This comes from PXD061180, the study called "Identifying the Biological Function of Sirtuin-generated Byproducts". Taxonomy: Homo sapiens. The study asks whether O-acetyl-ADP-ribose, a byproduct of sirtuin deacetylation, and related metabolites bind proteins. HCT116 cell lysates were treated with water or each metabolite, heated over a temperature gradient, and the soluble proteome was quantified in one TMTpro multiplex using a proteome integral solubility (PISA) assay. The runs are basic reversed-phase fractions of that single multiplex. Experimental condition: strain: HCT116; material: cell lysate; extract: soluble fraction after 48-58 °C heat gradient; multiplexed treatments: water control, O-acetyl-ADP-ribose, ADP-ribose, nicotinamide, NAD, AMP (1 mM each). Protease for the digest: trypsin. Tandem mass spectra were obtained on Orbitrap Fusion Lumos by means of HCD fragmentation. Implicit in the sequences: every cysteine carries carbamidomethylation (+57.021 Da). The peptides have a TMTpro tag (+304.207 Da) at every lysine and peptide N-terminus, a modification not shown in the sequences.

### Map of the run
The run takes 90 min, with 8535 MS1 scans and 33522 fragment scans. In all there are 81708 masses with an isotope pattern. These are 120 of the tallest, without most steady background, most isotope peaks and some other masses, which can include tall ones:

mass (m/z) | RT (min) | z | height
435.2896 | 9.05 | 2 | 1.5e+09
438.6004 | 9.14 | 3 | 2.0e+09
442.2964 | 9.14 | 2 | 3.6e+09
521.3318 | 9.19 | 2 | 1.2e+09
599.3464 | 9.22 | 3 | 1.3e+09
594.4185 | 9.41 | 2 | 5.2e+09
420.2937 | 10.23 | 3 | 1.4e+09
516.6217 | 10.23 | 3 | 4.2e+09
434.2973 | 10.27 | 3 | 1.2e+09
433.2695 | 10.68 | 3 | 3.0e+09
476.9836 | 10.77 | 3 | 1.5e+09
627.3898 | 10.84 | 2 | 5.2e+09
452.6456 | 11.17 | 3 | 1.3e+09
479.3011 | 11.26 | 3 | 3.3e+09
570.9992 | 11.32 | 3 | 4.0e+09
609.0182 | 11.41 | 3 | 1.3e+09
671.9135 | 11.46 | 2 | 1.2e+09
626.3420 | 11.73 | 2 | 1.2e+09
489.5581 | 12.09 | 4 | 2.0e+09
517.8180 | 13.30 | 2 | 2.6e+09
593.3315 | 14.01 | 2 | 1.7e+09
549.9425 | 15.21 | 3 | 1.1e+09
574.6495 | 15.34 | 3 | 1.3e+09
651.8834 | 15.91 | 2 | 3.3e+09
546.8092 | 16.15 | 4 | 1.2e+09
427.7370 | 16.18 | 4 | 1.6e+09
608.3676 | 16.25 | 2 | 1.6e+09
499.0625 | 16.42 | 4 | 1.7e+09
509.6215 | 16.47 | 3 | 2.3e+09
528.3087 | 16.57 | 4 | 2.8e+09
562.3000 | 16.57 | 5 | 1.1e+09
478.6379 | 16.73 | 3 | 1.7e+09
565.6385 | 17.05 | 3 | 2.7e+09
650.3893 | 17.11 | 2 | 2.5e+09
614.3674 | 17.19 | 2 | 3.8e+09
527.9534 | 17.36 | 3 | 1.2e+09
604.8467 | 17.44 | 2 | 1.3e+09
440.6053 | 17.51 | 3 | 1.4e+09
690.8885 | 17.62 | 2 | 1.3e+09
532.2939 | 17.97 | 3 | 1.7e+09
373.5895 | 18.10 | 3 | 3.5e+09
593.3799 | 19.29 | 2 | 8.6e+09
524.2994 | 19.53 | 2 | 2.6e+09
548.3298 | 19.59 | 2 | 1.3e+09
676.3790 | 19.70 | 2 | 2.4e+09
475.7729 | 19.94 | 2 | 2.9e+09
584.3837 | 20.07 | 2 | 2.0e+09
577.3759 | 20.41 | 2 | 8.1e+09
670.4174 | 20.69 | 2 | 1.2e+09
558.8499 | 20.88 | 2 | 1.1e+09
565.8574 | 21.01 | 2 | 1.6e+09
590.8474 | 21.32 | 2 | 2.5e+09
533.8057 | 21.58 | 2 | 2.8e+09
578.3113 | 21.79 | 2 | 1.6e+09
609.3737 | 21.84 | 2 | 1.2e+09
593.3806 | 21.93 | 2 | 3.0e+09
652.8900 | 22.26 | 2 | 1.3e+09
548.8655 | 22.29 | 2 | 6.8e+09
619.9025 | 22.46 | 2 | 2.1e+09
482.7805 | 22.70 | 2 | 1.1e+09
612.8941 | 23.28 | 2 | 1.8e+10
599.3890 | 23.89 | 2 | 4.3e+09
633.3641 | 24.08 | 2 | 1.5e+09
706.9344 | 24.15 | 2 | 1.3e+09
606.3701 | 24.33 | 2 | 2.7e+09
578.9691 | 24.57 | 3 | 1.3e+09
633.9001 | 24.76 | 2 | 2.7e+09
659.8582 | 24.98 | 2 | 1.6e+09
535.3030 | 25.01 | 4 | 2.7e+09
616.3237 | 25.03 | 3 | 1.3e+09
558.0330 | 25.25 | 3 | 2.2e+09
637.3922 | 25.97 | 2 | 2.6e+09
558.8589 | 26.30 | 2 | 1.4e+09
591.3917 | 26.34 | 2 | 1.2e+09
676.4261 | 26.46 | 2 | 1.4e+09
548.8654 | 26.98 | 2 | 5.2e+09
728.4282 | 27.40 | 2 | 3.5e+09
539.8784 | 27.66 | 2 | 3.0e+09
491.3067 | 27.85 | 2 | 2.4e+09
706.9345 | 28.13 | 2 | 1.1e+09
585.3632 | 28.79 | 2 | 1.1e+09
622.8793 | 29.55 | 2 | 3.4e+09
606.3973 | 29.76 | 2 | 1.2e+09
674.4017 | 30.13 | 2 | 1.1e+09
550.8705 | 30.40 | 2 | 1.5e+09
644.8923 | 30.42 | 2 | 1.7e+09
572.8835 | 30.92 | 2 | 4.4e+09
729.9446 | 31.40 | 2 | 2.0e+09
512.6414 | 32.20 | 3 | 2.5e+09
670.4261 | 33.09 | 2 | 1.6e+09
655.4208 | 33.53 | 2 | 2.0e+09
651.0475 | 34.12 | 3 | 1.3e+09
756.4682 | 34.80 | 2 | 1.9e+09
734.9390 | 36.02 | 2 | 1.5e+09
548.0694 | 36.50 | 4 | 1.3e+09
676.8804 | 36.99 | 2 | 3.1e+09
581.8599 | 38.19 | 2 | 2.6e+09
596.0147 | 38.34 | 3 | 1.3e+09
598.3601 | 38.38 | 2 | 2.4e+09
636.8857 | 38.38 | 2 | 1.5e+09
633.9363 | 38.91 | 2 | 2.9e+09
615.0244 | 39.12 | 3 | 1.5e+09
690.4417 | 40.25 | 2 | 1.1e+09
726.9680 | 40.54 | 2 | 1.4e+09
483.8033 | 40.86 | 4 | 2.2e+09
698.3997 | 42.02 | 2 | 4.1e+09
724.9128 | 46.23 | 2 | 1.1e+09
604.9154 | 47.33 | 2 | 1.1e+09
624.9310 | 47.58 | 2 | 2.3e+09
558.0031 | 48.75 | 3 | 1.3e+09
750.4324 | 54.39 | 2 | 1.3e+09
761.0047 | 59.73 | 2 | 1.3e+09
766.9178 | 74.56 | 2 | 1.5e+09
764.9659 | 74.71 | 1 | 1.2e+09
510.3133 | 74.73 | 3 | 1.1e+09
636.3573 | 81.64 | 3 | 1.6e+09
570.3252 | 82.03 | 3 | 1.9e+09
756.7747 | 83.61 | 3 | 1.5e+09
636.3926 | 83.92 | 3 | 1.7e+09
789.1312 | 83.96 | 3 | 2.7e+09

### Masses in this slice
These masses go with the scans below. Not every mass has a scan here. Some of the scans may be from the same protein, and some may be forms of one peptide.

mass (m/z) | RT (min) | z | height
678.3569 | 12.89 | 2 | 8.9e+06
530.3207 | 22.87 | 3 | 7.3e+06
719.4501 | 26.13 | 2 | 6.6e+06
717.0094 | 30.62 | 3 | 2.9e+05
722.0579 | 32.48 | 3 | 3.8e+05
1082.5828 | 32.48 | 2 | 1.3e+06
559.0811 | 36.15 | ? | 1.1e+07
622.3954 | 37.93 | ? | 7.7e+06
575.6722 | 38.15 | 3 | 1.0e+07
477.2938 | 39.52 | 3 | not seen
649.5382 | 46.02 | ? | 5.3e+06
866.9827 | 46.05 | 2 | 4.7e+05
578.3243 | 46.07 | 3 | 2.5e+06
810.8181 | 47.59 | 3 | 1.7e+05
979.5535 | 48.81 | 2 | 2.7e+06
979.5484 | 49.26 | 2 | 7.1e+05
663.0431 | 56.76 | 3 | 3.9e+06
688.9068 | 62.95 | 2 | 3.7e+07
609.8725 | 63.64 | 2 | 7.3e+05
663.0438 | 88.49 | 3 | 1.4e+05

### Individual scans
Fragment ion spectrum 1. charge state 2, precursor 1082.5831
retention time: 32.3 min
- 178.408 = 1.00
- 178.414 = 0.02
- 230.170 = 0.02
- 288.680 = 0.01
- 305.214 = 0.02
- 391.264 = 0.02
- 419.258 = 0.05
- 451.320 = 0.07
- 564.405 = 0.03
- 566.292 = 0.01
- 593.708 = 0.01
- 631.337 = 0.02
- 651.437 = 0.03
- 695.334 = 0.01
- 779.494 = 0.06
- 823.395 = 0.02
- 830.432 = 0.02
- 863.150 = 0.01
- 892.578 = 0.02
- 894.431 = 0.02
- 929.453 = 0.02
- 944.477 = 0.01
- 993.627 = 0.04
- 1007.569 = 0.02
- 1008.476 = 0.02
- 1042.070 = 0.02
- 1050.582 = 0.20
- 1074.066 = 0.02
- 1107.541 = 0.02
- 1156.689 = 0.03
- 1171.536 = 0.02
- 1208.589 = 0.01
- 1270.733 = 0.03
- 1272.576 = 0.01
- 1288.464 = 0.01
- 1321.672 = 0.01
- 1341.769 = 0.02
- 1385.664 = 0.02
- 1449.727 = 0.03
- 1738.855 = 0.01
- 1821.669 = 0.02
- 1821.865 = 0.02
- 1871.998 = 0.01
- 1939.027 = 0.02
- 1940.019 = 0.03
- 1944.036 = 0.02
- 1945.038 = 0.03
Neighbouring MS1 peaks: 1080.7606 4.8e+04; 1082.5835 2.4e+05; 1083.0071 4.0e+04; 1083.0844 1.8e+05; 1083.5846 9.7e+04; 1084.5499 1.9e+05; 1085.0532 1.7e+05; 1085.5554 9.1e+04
Assignment: NM[Oxidation]EQANYTIQSLK (confident)
Fragment ions:
305.21	whole tag
391.26	a1
419.26	b1
451.32	y1
564.41	y2
566.29	b2
631.34	b3-CH4SO
651.44	y3
695.33	b3
779.49	y4
823.40	b4
830.43	b5-CH4SO
892.58	y5
894.43	b5
944.48	b6-CH4SO
993.63	y6
1008.48	b6
1050.58	parent-CH4SO++
1074.07	parent-NH3++
1107.54	b7-CH4SO
1156.69	y7
1171.54	b7
1208.59	b8-CH4SO
1270.73	y8
1272.58	b8
1321.67	b9-CH4SO
1341.77	y9
1385.66	b9
1449.73	b10-CH4SO

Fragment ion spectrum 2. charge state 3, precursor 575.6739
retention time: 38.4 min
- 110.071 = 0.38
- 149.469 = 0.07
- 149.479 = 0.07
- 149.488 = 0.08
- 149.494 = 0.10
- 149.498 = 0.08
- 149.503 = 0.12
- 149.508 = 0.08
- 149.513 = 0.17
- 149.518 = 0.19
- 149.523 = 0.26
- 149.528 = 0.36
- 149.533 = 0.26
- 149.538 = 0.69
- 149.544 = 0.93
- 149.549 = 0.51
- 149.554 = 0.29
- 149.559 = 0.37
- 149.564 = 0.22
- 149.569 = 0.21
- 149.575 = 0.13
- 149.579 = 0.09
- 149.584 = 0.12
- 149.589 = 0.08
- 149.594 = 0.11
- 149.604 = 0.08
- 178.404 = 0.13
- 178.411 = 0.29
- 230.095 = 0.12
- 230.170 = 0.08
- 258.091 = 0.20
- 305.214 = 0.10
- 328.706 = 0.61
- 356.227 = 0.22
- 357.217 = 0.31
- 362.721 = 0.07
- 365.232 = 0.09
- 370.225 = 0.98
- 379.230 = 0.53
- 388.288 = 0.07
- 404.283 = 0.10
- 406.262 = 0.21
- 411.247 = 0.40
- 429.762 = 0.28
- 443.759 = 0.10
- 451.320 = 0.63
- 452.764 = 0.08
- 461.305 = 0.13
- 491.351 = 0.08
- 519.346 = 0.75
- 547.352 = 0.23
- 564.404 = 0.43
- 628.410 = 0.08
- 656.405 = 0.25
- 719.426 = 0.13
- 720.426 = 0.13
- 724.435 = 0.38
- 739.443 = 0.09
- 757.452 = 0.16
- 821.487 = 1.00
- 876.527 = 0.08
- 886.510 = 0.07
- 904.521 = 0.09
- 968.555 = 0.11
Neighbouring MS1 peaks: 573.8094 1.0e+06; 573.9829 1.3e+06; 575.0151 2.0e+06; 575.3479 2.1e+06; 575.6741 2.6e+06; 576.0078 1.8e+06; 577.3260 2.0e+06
Assignment: TIHTFPCLK (confident)
Fragment ions:
110.07	Imm-H
230.10	int PC-CO
258.09	int PC
305.21	whole tag
328.71	b3++
362.72	y3++
370.23	b4-H2O++
379.23	b4++
406.26	b1
411.25	y4++
443.76	b5-H2O++
451.32	y1
452.76	b5++
491.35	a2
519.35	b2
564.40	y2
628.41	a3
656.41	b3
724.44	y3
739.44	b4-H2O
757.45	b4
821.49	y4
876.53	a5
886.51	b5-H2O
904.52	b5
968.56	y5

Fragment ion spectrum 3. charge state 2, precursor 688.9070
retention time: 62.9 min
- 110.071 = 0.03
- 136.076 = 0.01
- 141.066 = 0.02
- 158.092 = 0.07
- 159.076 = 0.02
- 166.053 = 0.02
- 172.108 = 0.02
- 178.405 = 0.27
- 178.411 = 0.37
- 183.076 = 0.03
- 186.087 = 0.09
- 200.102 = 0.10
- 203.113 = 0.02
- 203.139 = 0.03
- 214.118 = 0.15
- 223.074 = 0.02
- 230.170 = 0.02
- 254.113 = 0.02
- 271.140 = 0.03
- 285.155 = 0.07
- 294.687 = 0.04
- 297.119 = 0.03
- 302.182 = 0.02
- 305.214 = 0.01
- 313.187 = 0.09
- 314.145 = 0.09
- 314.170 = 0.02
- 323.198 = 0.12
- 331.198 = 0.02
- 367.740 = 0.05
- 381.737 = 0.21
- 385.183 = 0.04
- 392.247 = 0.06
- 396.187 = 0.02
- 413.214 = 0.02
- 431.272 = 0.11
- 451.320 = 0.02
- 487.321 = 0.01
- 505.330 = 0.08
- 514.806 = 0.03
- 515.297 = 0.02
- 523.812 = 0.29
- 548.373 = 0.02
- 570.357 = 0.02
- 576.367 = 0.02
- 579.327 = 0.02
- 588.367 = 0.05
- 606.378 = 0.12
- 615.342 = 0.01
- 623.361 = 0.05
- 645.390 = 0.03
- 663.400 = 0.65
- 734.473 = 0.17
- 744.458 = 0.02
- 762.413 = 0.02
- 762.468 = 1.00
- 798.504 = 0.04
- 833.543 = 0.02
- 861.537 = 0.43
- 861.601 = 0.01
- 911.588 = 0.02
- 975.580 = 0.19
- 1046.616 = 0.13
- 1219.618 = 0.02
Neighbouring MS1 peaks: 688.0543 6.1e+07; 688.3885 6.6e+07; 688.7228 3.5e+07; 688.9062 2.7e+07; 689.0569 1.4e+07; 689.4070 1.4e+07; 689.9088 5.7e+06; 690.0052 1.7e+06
Assignment: SLTGVVNAQAL (confident)
Fragment ions:
141.07	int TG-H2O
158.09	int NA-CO
159.08	int TG
172.11	int AQ-CO
186.09	int NA
200.10	int AQ
203.14	y2
214.12	int VN
271.14	int AQA
285.16	int VNA
305.21	whole tag
313.19	y3-H2O
314.15	int NAQ
314.17	y3-NH3
331.20	y3
385.18	int NAQA
392.25	b1
413.21	int VNAQ
487.32	b2-H2O
505.33	b2
588.37	b3-H2O
606.38	b3
615.34	y6
645.39	b4-H2O
663.40	b4
734.47	a5
744.46	b5-H2O
762.47	b5
833.54	a6
861.54	b6
975.58	b7
1046.62	b8

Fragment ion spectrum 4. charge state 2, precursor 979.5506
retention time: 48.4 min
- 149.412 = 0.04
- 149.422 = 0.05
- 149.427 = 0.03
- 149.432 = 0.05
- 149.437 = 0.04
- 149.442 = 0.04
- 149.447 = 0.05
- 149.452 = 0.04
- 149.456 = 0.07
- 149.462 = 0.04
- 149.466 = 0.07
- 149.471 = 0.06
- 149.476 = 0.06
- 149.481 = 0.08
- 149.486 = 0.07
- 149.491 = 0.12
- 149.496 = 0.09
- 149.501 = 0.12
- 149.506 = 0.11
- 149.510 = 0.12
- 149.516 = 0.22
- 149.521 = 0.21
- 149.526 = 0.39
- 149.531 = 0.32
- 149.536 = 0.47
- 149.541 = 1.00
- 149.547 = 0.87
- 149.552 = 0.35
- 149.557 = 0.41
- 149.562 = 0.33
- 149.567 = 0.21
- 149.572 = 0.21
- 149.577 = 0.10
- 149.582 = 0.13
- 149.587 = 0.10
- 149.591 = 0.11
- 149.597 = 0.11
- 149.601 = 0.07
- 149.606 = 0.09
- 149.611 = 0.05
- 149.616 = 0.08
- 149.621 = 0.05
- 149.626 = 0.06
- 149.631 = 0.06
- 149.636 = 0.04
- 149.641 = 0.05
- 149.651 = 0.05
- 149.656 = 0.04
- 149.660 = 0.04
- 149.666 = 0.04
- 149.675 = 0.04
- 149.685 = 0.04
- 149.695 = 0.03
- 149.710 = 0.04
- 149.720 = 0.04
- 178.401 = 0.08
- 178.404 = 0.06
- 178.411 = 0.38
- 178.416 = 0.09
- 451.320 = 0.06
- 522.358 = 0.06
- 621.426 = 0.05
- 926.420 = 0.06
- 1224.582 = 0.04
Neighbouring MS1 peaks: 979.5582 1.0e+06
Assignment: SCSDTALNAIVAK (fairly confident)
Fragment ions:
451.32	y1
522.36	y2
621.43	y3
926.42	b6
1224.58	b9

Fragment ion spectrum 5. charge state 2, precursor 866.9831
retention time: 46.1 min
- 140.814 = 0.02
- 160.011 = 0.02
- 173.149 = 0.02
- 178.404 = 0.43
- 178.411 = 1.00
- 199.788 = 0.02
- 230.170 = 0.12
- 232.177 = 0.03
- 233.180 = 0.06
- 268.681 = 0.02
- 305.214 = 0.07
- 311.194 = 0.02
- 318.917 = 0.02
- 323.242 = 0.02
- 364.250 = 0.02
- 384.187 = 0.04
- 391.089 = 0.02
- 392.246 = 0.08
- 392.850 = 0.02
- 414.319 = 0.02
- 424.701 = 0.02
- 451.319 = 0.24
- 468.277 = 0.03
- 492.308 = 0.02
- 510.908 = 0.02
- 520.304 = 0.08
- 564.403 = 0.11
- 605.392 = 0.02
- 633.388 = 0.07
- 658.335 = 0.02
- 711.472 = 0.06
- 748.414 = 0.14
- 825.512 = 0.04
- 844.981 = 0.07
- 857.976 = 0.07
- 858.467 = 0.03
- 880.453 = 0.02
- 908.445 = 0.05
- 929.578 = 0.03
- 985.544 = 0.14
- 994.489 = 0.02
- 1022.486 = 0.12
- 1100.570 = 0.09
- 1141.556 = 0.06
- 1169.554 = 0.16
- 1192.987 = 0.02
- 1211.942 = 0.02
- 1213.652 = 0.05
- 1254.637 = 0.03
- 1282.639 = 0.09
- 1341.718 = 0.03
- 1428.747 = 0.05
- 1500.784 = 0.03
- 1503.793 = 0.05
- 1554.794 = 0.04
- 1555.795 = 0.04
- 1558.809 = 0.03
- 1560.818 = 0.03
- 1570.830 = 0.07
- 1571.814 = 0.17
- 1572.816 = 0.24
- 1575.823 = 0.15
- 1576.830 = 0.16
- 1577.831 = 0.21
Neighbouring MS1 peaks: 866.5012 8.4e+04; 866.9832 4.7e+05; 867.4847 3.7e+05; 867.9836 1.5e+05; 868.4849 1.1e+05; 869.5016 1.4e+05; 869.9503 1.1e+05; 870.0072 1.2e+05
Assignment: SQLDCNFLK (confident)
Fragment ions:
305.21	whole tag
364.25	a1
392.25	b1
451.32	y1
492.31	a2
520.30	b2
564.40	y2
605.39	a3
633.39	b3
711.47	y3
748.41	b4
825.51	y4
857.98	parent-H2O++
858.47	parent-NH3++
880.45	a5
908.45	b5
985.54	y5
994.49	a6
1022.49	b6
1100.57	y6
1141.56	a7
1169.55	b7
1213.65	y7
1254.64	a8
1282.64	b8
1341.72	y8

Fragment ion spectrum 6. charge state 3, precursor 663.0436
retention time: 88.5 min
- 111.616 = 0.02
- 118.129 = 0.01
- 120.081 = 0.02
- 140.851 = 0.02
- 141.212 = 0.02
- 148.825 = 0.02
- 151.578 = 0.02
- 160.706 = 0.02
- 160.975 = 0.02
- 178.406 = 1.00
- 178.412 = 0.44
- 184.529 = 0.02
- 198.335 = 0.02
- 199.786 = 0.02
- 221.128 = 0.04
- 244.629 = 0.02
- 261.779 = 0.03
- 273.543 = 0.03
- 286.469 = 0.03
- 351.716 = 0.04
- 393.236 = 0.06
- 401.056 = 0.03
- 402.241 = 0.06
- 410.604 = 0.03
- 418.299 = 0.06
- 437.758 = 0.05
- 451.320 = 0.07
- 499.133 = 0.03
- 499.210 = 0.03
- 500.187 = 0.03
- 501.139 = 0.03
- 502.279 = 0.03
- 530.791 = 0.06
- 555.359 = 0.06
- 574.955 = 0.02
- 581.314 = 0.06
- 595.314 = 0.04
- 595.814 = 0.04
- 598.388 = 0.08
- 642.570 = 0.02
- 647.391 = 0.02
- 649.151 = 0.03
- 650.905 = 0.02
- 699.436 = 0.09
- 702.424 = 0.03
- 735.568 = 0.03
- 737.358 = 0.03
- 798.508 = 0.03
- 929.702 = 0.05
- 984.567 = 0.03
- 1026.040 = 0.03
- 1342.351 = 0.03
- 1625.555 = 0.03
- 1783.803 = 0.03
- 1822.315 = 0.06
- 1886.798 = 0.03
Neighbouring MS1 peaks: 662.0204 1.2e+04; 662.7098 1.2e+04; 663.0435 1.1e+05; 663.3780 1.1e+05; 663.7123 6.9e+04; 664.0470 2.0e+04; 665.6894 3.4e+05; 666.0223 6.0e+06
Assignment: IHFTAEGEVTFK (confident)
Fragment ions:
120.08	Imm-F
351.72	b3++
393.24	b4-H2O++
402.24	b4++
418.30	b1
437.76	b5++
451.32	y1
502.28	b6++
530.79	b7++
555.36	b2
595.31	b8++
595.81	b8++ 13C
598.39	y2
699.44	y3
702.42	b3
798.51	y4
984.57	y6

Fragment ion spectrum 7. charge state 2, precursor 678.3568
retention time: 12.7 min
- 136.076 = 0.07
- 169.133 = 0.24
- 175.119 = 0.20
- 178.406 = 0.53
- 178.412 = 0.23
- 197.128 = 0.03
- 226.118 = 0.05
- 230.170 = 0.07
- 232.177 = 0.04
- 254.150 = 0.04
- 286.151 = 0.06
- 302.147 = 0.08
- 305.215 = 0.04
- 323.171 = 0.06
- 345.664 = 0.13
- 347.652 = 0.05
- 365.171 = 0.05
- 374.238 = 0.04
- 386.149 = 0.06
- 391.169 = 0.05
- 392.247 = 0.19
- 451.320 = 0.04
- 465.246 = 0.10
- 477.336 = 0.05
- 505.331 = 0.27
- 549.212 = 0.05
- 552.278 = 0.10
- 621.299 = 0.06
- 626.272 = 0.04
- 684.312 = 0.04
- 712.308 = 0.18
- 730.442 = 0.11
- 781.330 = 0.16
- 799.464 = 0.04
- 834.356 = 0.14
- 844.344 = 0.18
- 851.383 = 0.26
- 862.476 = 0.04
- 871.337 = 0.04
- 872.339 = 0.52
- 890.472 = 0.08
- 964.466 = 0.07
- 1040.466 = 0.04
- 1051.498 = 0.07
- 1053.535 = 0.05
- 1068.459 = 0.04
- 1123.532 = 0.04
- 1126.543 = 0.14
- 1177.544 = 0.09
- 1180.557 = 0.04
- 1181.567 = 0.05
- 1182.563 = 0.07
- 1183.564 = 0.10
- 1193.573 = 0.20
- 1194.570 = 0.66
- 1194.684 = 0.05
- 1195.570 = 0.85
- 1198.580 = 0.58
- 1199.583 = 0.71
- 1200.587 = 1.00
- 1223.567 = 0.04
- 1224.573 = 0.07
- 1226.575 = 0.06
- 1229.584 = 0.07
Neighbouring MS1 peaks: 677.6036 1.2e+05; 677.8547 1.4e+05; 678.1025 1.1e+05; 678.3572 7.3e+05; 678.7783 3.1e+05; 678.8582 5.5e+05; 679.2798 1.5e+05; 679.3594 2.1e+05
Assignment: SLPQCYQR (confident)
Fragment ions:
136.08	Imm-Y
175.12	y1
286.15	y2-NH3
305.22	whole tag
392.25	b1
477.34	a2
505.33	b2
626.27	y4
730.44	b4
834.36	y6-NH3
851.38	y6
862.48	a5
890.47	b5
964.47	y7
1053.54	b6

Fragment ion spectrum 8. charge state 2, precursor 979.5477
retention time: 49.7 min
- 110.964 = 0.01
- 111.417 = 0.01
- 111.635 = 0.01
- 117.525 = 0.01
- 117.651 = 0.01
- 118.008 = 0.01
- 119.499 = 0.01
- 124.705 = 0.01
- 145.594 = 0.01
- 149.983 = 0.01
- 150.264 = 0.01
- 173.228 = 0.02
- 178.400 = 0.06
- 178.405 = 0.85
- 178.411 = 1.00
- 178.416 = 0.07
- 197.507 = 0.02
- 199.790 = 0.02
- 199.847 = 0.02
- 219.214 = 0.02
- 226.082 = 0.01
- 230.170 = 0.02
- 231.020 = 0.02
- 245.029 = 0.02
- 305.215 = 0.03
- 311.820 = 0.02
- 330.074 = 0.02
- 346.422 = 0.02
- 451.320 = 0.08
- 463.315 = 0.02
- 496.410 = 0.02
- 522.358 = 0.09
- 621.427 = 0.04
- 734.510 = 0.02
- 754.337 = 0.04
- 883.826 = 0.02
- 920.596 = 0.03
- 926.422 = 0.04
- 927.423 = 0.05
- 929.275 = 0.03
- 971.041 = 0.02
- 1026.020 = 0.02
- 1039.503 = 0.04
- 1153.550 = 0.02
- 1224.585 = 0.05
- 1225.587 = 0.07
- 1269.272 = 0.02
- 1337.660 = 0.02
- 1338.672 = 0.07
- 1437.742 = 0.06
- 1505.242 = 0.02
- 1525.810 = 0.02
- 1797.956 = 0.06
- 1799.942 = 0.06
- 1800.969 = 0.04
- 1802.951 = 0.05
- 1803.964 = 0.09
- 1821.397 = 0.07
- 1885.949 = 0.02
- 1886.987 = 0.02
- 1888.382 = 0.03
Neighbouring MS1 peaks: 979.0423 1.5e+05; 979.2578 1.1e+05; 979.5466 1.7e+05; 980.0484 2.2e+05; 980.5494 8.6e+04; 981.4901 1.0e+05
Same precursor as scan 4. Recurring here: scan 4's b6, b9, y1, y2 and y3.
Assignment: SCSDTALNAIVAK (fairly confident)
Fragment ions:
305.22	whole tag
451.32	y1
522.36	y2
621.43	y3
734.51	y4
754.34	b4
926.42	b6
927.42	b6 13C
971.04	parent-NH3++
1039.50	b7
1153.55	b8
1224.59	b9
1225.59	b9 13C
1337.66	b10

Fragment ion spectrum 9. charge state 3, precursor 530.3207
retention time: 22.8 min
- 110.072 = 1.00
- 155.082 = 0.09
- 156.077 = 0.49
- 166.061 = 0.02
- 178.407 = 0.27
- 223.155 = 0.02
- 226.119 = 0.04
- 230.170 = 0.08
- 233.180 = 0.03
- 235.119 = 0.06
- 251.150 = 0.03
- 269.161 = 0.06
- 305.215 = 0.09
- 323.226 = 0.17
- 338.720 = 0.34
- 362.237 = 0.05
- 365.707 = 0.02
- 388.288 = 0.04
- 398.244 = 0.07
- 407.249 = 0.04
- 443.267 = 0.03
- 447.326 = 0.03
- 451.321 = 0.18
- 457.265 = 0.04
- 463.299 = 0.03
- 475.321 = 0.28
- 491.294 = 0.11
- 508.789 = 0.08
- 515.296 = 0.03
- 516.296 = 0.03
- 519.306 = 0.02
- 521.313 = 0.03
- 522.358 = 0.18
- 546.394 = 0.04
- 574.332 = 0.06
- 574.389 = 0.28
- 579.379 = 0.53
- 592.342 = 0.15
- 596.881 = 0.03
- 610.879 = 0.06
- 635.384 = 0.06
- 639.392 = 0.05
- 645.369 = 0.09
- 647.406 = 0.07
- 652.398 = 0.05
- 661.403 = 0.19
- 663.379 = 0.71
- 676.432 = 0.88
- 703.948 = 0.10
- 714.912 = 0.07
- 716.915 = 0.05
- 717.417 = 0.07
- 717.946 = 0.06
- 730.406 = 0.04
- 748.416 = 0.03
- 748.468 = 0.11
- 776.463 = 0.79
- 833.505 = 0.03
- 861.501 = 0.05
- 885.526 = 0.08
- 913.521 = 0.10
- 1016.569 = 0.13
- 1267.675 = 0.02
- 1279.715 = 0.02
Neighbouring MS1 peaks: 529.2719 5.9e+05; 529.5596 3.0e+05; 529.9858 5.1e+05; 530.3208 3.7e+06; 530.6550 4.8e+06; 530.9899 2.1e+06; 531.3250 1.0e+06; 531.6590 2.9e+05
Assignment: WTALHPGAK (confident)
Fragment ions:
110.07	Imm-H
155.08	int PG
223.16	int LH-CO
226.12	int PGA
235.12	int HP
251.15	int LH
305.22	whole tag
338.72	y4++
407.25	y5++
451.32	y1
457.27	b5++
463.30	a1
491.29	b1
522.36	y2
574.33	b2-H2O
579.38	y3
592.34	b2
635.38	a3
645.37	b3-H2O
663.38	b3
676.43	y4
748.47	a4
776.46	b4
885.53	a5
913.52	b5

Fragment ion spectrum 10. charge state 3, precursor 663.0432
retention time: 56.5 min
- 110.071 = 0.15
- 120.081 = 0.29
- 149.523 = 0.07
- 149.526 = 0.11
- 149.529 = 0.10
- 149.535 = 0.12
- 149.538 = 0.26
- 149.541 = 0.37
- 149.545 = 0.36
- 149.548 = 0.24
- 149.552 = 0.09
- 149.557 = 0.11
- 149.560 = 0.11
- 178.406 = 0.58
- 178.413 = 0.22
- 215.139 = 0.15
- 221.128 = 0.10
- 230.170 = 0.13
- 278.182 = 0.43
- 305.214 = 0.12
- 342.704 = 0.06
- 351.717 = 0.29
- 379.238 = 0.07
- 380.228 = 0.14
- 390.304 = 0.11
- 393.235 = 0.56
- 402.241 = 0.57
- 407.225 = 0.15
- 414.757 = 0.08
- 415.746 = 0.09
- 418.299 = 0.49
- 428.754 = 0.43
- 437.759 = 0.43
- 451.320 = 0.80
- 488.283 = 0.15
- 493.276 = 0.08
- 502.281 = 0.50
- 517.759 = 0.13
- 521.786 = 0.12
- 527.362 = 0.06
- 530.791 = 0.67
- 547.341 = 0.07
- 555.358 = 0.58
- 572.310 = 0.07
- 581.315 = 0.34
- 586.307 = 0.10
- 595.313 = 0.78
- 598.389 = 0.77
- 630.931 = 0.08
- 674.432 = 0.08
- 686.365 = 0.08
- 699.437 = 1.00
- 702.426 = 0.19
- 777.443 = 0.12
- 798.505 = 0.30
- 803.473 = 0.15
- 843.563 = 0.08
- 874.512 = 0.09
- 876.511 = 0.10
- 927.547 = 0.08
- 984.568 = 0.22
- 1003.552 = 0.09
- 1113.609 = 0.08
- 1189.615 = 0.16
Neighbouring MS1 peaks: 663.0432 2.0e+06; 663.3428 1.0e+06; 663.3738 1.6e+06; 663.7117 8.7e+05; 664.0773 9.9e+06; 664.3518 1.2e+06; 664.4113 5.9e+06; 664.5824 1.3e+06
The same precursor as scan 6, but 32 min earlier. The peaks in common include that scan's b6++, b7++, b8++, y1, y2, y3, y4 and y6.
Assignment: IHFTAEGEVTFK (confident)
Fragment ions:
110.07	Imm-H
120.08	Imm-F
278.18	b2++
305.21	whole tag
351.72	b3++
390.30	a1
393.24	b4-H2O++
402.24	b4++
418.30	b1
428.75	b5-H2O++
437.76	b5++
451.32	y1
493.28	b6-H2O++
502.28	b6++
521.79	b7-H2O++
527.36	a2
530.79	b7++
555.36	b2
586.31	b8-H2O++
595.31	b8++
598.39	y2
674.43	a3
686.37	b10-H2O++
699.44	y3
702.43	b3
798.51	y4
803.47	b4
874.51	b5
927.55	y5
984.57	y6
1003.55	b6
1113.61	y7
1189.62	b8

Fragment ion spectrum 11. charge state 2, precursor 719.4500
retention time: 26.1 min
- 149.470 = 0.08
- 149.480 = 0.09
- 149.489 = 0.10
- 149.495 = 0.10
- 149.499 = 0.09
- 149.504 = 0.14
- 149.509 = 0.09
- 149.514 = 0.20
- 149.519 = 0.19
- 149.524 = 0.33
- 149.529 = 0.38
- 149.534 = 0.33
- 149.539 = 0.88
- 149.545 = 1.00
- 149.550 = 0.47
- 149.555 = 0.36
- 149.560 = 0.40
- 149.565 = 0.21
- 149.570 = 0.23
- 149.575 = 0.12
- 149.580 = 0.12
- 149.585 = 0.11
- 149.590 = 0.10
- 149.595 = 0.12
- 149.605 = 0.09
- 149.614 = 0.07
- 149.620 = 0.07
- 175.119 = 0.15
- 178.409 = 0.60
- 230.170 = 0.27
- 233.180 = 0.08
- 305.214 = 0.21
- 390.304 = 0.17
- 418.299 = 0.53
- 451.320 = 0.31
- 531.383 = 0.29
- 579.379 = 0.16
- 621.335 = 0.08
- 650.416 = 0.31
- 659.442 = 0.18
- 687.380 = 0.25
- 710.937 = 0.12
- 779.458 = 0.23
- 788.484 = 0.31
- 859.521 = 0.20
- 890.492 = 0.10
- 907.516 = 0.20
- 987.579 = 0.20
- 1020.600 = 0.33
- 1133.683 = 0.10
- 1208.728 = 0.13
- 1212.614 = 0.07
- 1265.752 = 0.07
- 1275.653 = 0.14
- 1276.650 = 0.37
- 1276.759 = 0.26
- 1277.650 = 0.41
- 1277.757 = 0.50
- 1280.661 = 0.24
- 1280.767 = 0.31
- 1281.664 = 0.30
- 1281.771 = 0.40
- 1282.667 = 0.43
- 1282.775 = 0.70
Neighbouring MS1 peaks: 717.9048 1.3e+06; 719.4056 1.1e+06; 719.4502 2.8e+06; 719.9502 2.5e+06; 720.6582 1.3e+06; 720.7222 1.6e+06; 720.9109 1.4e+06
Assignment: LLQEAQK (leaning); else LIQEAQK (doubtful)
These differ only by I and L, which have the same mass.
Fragment ions (top candidate):
305.21	whole tag
390.30	a1
418.30	b1
451.32	y1
531.38	b2
579.38	y2
650.42	y3
659.44	b3
710.94	parent-NH3++
779.46	y4
788.48	b4
859.52	b5
890.49	y5-NH3
907.52	y5
987.58	b6
1020.60	y6

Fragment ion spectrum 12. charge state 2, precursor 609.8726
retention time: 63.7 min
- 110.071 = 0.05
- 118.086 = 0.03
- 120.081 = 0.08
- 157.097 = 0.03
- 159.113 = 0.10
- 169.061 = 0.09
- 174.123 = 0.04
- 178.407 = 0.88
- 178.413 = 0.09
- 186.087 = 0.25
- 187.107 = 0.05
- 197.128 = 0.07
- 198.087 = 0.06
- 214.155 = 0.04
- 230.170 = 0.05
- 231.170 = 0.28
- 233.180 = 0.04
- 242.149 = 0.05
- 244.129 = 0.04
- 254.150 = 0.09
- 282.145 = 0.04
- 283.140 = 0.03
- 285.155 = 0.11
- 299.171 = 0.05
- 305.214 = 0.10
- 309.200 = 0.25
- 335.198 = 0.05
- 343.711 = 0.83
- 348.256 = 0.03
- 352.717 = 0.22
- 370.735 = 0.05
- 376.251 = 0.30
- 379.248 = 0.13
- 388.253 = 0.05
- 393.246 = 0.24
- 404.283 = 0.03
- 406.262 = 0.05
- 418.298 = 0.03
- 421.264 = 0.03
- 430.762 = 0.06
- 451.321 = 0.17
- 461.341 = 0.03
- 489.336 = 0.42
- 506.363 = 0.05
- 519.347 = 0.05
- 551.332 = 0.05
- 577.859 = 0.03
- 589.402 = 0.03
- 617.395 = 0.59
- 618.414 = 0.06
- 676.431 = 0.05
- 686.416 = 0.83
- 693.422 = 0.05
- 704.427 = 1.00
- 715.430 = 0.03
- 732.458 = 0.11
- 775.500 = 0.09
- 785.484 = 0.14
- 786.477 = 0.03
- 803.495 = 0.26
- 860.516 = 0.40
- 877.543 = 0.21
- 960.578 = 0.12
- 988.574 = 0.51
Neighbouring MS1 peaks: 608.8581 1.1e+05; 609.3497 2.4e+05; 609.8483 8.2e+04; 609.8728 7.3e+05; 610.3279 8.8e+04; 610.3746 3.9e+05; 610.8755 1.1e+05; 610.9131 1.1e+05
Assignment: ALQSVGQIV (confident)
Fragment ions:
118.09	y1
157.10	int VG
159.11	int SV-CO
186.09	int GQ
187.11	int SV
214.16	int LQ-CO
231.17	y2
242.15	int LQ
244.13	int SVG
285.16	int VGQ
299.17	int GQI
305.21	whole tag
348.26	a1
376.25	b1
461.34	a2
489.34	b2
589.40	a3
617.40	b3
676.43	a4
686.42	b4-H2O
704.43	b4
775.50	a5
785.48	b5-H2O
803.50	b5
860.52	b6
960.58	a7
988.57	b7

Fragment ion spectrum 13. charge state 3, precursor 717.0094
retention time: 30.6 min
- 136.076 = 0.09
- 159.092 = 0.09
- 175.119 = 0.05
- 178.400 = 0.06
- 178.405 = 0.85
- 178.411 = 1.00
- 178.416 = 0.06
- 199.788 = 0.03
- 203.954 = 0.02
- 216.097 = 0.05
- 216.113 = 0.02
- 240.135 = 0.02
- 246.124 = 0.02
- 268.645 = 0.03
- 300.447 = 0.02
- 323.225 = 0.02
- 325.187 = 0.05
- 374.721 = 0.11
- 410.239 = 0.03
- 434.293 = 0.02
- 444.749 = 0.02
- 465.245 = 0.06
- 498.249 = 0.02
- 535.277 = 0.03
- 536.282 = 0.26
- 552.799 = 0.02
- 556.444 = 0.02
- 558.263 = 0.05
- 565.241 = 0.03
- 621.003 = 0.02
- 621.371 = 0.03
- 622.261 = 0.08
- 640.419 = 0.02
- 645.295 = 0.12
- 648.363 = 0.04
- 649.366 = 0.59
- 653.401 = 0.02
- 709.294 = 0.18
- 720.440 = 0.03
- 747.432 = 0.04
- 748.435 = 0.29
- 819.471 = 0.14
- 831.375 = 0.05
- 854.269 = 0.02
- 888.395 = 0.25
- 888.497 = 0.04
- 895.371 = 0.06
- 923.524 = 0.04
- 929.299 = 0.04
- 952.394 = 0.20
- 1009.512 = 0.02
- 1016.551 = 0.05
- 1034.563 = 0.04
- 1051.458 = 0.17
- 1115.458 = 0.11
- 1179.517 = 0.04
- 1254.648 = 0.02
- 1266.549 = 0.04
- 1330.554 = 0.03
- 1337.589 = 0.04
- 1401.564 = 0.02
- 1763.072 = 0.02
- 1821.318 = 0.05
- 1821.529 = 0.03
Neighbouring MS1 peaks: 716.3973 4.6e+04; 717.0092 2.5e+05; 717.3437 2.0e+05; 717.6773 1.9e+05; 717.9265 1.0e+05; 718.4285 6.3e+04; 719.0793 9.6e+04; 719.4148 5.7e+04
Assignment: CALVASQYGWSGNM[Oxidation]ER (confident)
Fragment ions:
136.08	Imm-Y
159.09	Imm-W
175.12	y1
216.10	int SQ
465.25	b1
536.28	b2
558.26	y5-CH4SO
565.24	y4
621.37	a3
622.26	y5
645.30	y6-CH4SO
649.37	b3
709.29	y6
720.44	a4
748.44	b4
819.47	b5
831.38	y7-CH4SO
888.40	y8-CH4SO
888.50	b6-H2O
895.37	y7
952.39	y8
1016.55	b7-H2O
1034.56	b7
1051.46	y9-CH4SO
1115.46	y9
1179.52	y10-CH4SO
1254.65	b9
1266.55	y11-CH4SO
1330.55	y11
1337.59	y12-CH4SO

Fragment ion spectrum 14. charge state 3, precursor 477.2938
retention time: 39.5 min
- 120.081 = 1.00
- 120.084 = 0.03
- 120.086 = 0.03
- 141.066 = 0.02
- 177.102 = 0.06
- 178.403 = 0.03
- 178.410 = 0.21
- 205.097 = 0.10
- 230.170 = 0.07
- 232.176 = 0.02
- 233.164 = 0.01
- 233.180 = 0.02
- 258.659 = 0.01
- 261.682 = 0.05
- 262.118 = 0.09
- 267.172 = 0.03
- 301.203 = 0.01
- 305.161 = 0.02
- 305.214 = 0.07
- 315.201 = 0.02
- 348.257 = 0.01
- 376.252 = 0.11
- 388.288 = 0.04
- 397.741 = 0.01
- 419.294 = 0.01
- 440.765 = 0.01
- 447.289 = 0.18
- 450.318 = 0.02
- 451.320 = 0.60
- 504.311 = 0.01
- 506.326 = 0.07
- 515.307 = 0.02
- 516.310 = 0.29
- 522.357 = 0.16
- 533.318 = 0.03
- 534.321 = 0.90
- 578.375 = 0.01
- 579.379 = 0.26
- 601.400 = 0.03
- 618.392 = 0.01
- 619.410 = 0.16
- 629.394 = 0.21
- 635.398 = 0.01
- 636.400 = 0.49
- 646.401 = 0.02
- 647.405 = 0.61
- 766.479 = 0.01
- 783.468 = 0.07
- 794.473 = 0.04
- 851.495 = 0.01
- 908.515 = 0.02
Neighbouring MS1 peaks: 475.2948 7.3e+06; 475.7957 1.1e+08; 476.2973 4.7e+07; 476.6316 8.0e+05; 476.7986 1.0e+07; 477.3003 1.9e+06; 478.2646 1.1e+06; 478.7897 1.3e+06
Assignment: AASIFGGAK (confident)
Fragment ions:
120.08	Imm-F
177.10	int FG-CO
205.10	int FG
261.68	y2++
262.12	int FGG
305.21	whole tag
348.26	a1
376.25	b1
419.29	a2
447.29	b2
451.32	y1
506.33	a3
516.31	b3-H2O
522.36	y2
534.32	b3
579.38	y3
618.39	y4-H2O
619.41	a4
629.39	b4-H2O
636.40	y4
647.41	b4
766.48	a5
783.47	y5
794.47	b5
851.50	b6
908.52	b7

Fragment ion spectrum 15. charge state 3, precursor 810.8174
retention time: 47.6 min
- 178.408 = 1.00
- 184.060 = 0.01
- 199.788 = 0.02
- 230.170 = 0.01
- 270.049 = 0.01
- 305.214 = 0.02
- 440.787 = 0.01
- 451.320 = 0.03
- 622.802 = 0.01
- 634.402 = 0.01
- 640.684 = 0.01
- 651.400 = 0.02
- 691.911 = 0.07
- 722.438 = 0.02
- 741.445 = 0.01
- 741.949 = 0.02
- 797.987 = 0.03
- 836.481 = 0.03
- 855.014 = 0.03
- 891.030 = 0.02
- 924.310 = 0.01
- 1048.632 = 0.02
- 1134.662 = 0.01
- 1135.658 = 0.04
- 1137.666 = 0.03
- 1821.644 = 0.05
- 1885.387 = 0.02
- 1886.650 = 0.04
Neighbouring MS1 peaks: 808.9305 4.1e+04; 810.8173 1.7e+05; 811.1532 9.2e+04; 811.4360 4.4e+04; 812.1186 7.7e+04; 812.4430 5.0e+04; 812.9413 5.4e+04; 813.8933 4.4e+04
Assignment: SATKVTADVINAAEK (confident)
Fragment ions:
305.21	whole tag
451.32	y1
634.40	b7++
651.40	y3
691.91	b8++
722.44	y4
741.45	b9++
741.95	b9++ 13C
797.99	b10++
836.48	y5
855.01	b11++
1048.63	y7

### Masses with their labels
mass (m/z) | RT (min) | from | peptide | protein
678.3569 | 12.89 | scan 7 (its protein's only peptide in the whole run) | SLPQCYQR | SLC30A7 (rests on one peptide)
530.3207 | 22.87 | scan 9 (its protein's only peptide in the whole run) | WTALHPGAK | ULBP1 (rests on one peptide)
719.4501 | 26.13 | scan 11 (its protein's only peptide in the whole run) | LLQEAQK (I or L uncertain) | CHTF18 (or a close relative) (rests on one peptide)
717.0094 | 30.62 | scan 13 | CALVASQYGWSGNM[Oxidation]ER | HSP90B1 (or a close relative)
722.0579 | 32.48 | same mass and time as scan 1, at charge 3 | NM[Oxidation]EQANYTIQSLK | CHMP5
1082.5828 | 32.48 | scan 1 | NM[Oxidation]EQANYTIQSLK | CHMP5
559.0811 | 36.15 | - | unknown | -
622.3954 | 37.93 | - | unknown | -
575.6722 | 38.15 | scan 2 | TIHTFPCLK | CDR2L
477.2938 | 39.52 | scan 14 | AASIFGGAK | EIF4B
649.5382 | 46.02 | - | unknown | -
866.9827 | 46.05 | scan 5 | SQLDCNFLK | PSMC6
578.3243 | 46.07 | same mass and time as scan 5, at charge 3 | SQLDCNFLK | PSMC6
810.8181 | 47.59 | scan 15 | SATKVTADVINAAEK | PHGDH
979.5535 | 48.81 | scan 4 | SCSDTALNAIVAK | CDR2L
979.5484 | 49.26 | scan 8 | SCSDTALNAIVAK | CDR2L
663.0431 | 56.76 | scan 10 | IHFTAEGEVTFK | HSP90B1 (or a close relative)
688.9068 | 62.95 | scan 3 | SLTGVVNAQAL | PHGDH
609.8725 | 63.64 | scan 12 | ALQSVGQIV | PSMC6
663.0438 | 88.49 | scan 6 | IHFTAEGEVTFK | HSP90B1 (or a close relative)

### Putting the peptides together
- Scans 2, 4 and 8: 2 peptides of Cerebellar degeneration-related protein 2-like (CDR2L, Q86X02). These scans cover residues 154-162 and 316-328 of its 465 residues.
- Scans 3 and 15: 2 peptides of D-3-phosphoglycerate dehydrogenase (PHGDH, O43175). These scans cover residues 55-69 and 311-321 of its 533 residues.
- Scans 5 and 12: 2 peptides of 26S proteasome regulatory subunit 10B (PSMC6, P62333). These scans cover residues 49-57 and 189-197 of its 389 residues.
- Scans 6, 10 and 13: 2 peptides of Endoplasmin (HSP90B1, P14625). These scans cover residues 373-384 and 645-660 of its 803 residues. Each could also come from a close relative.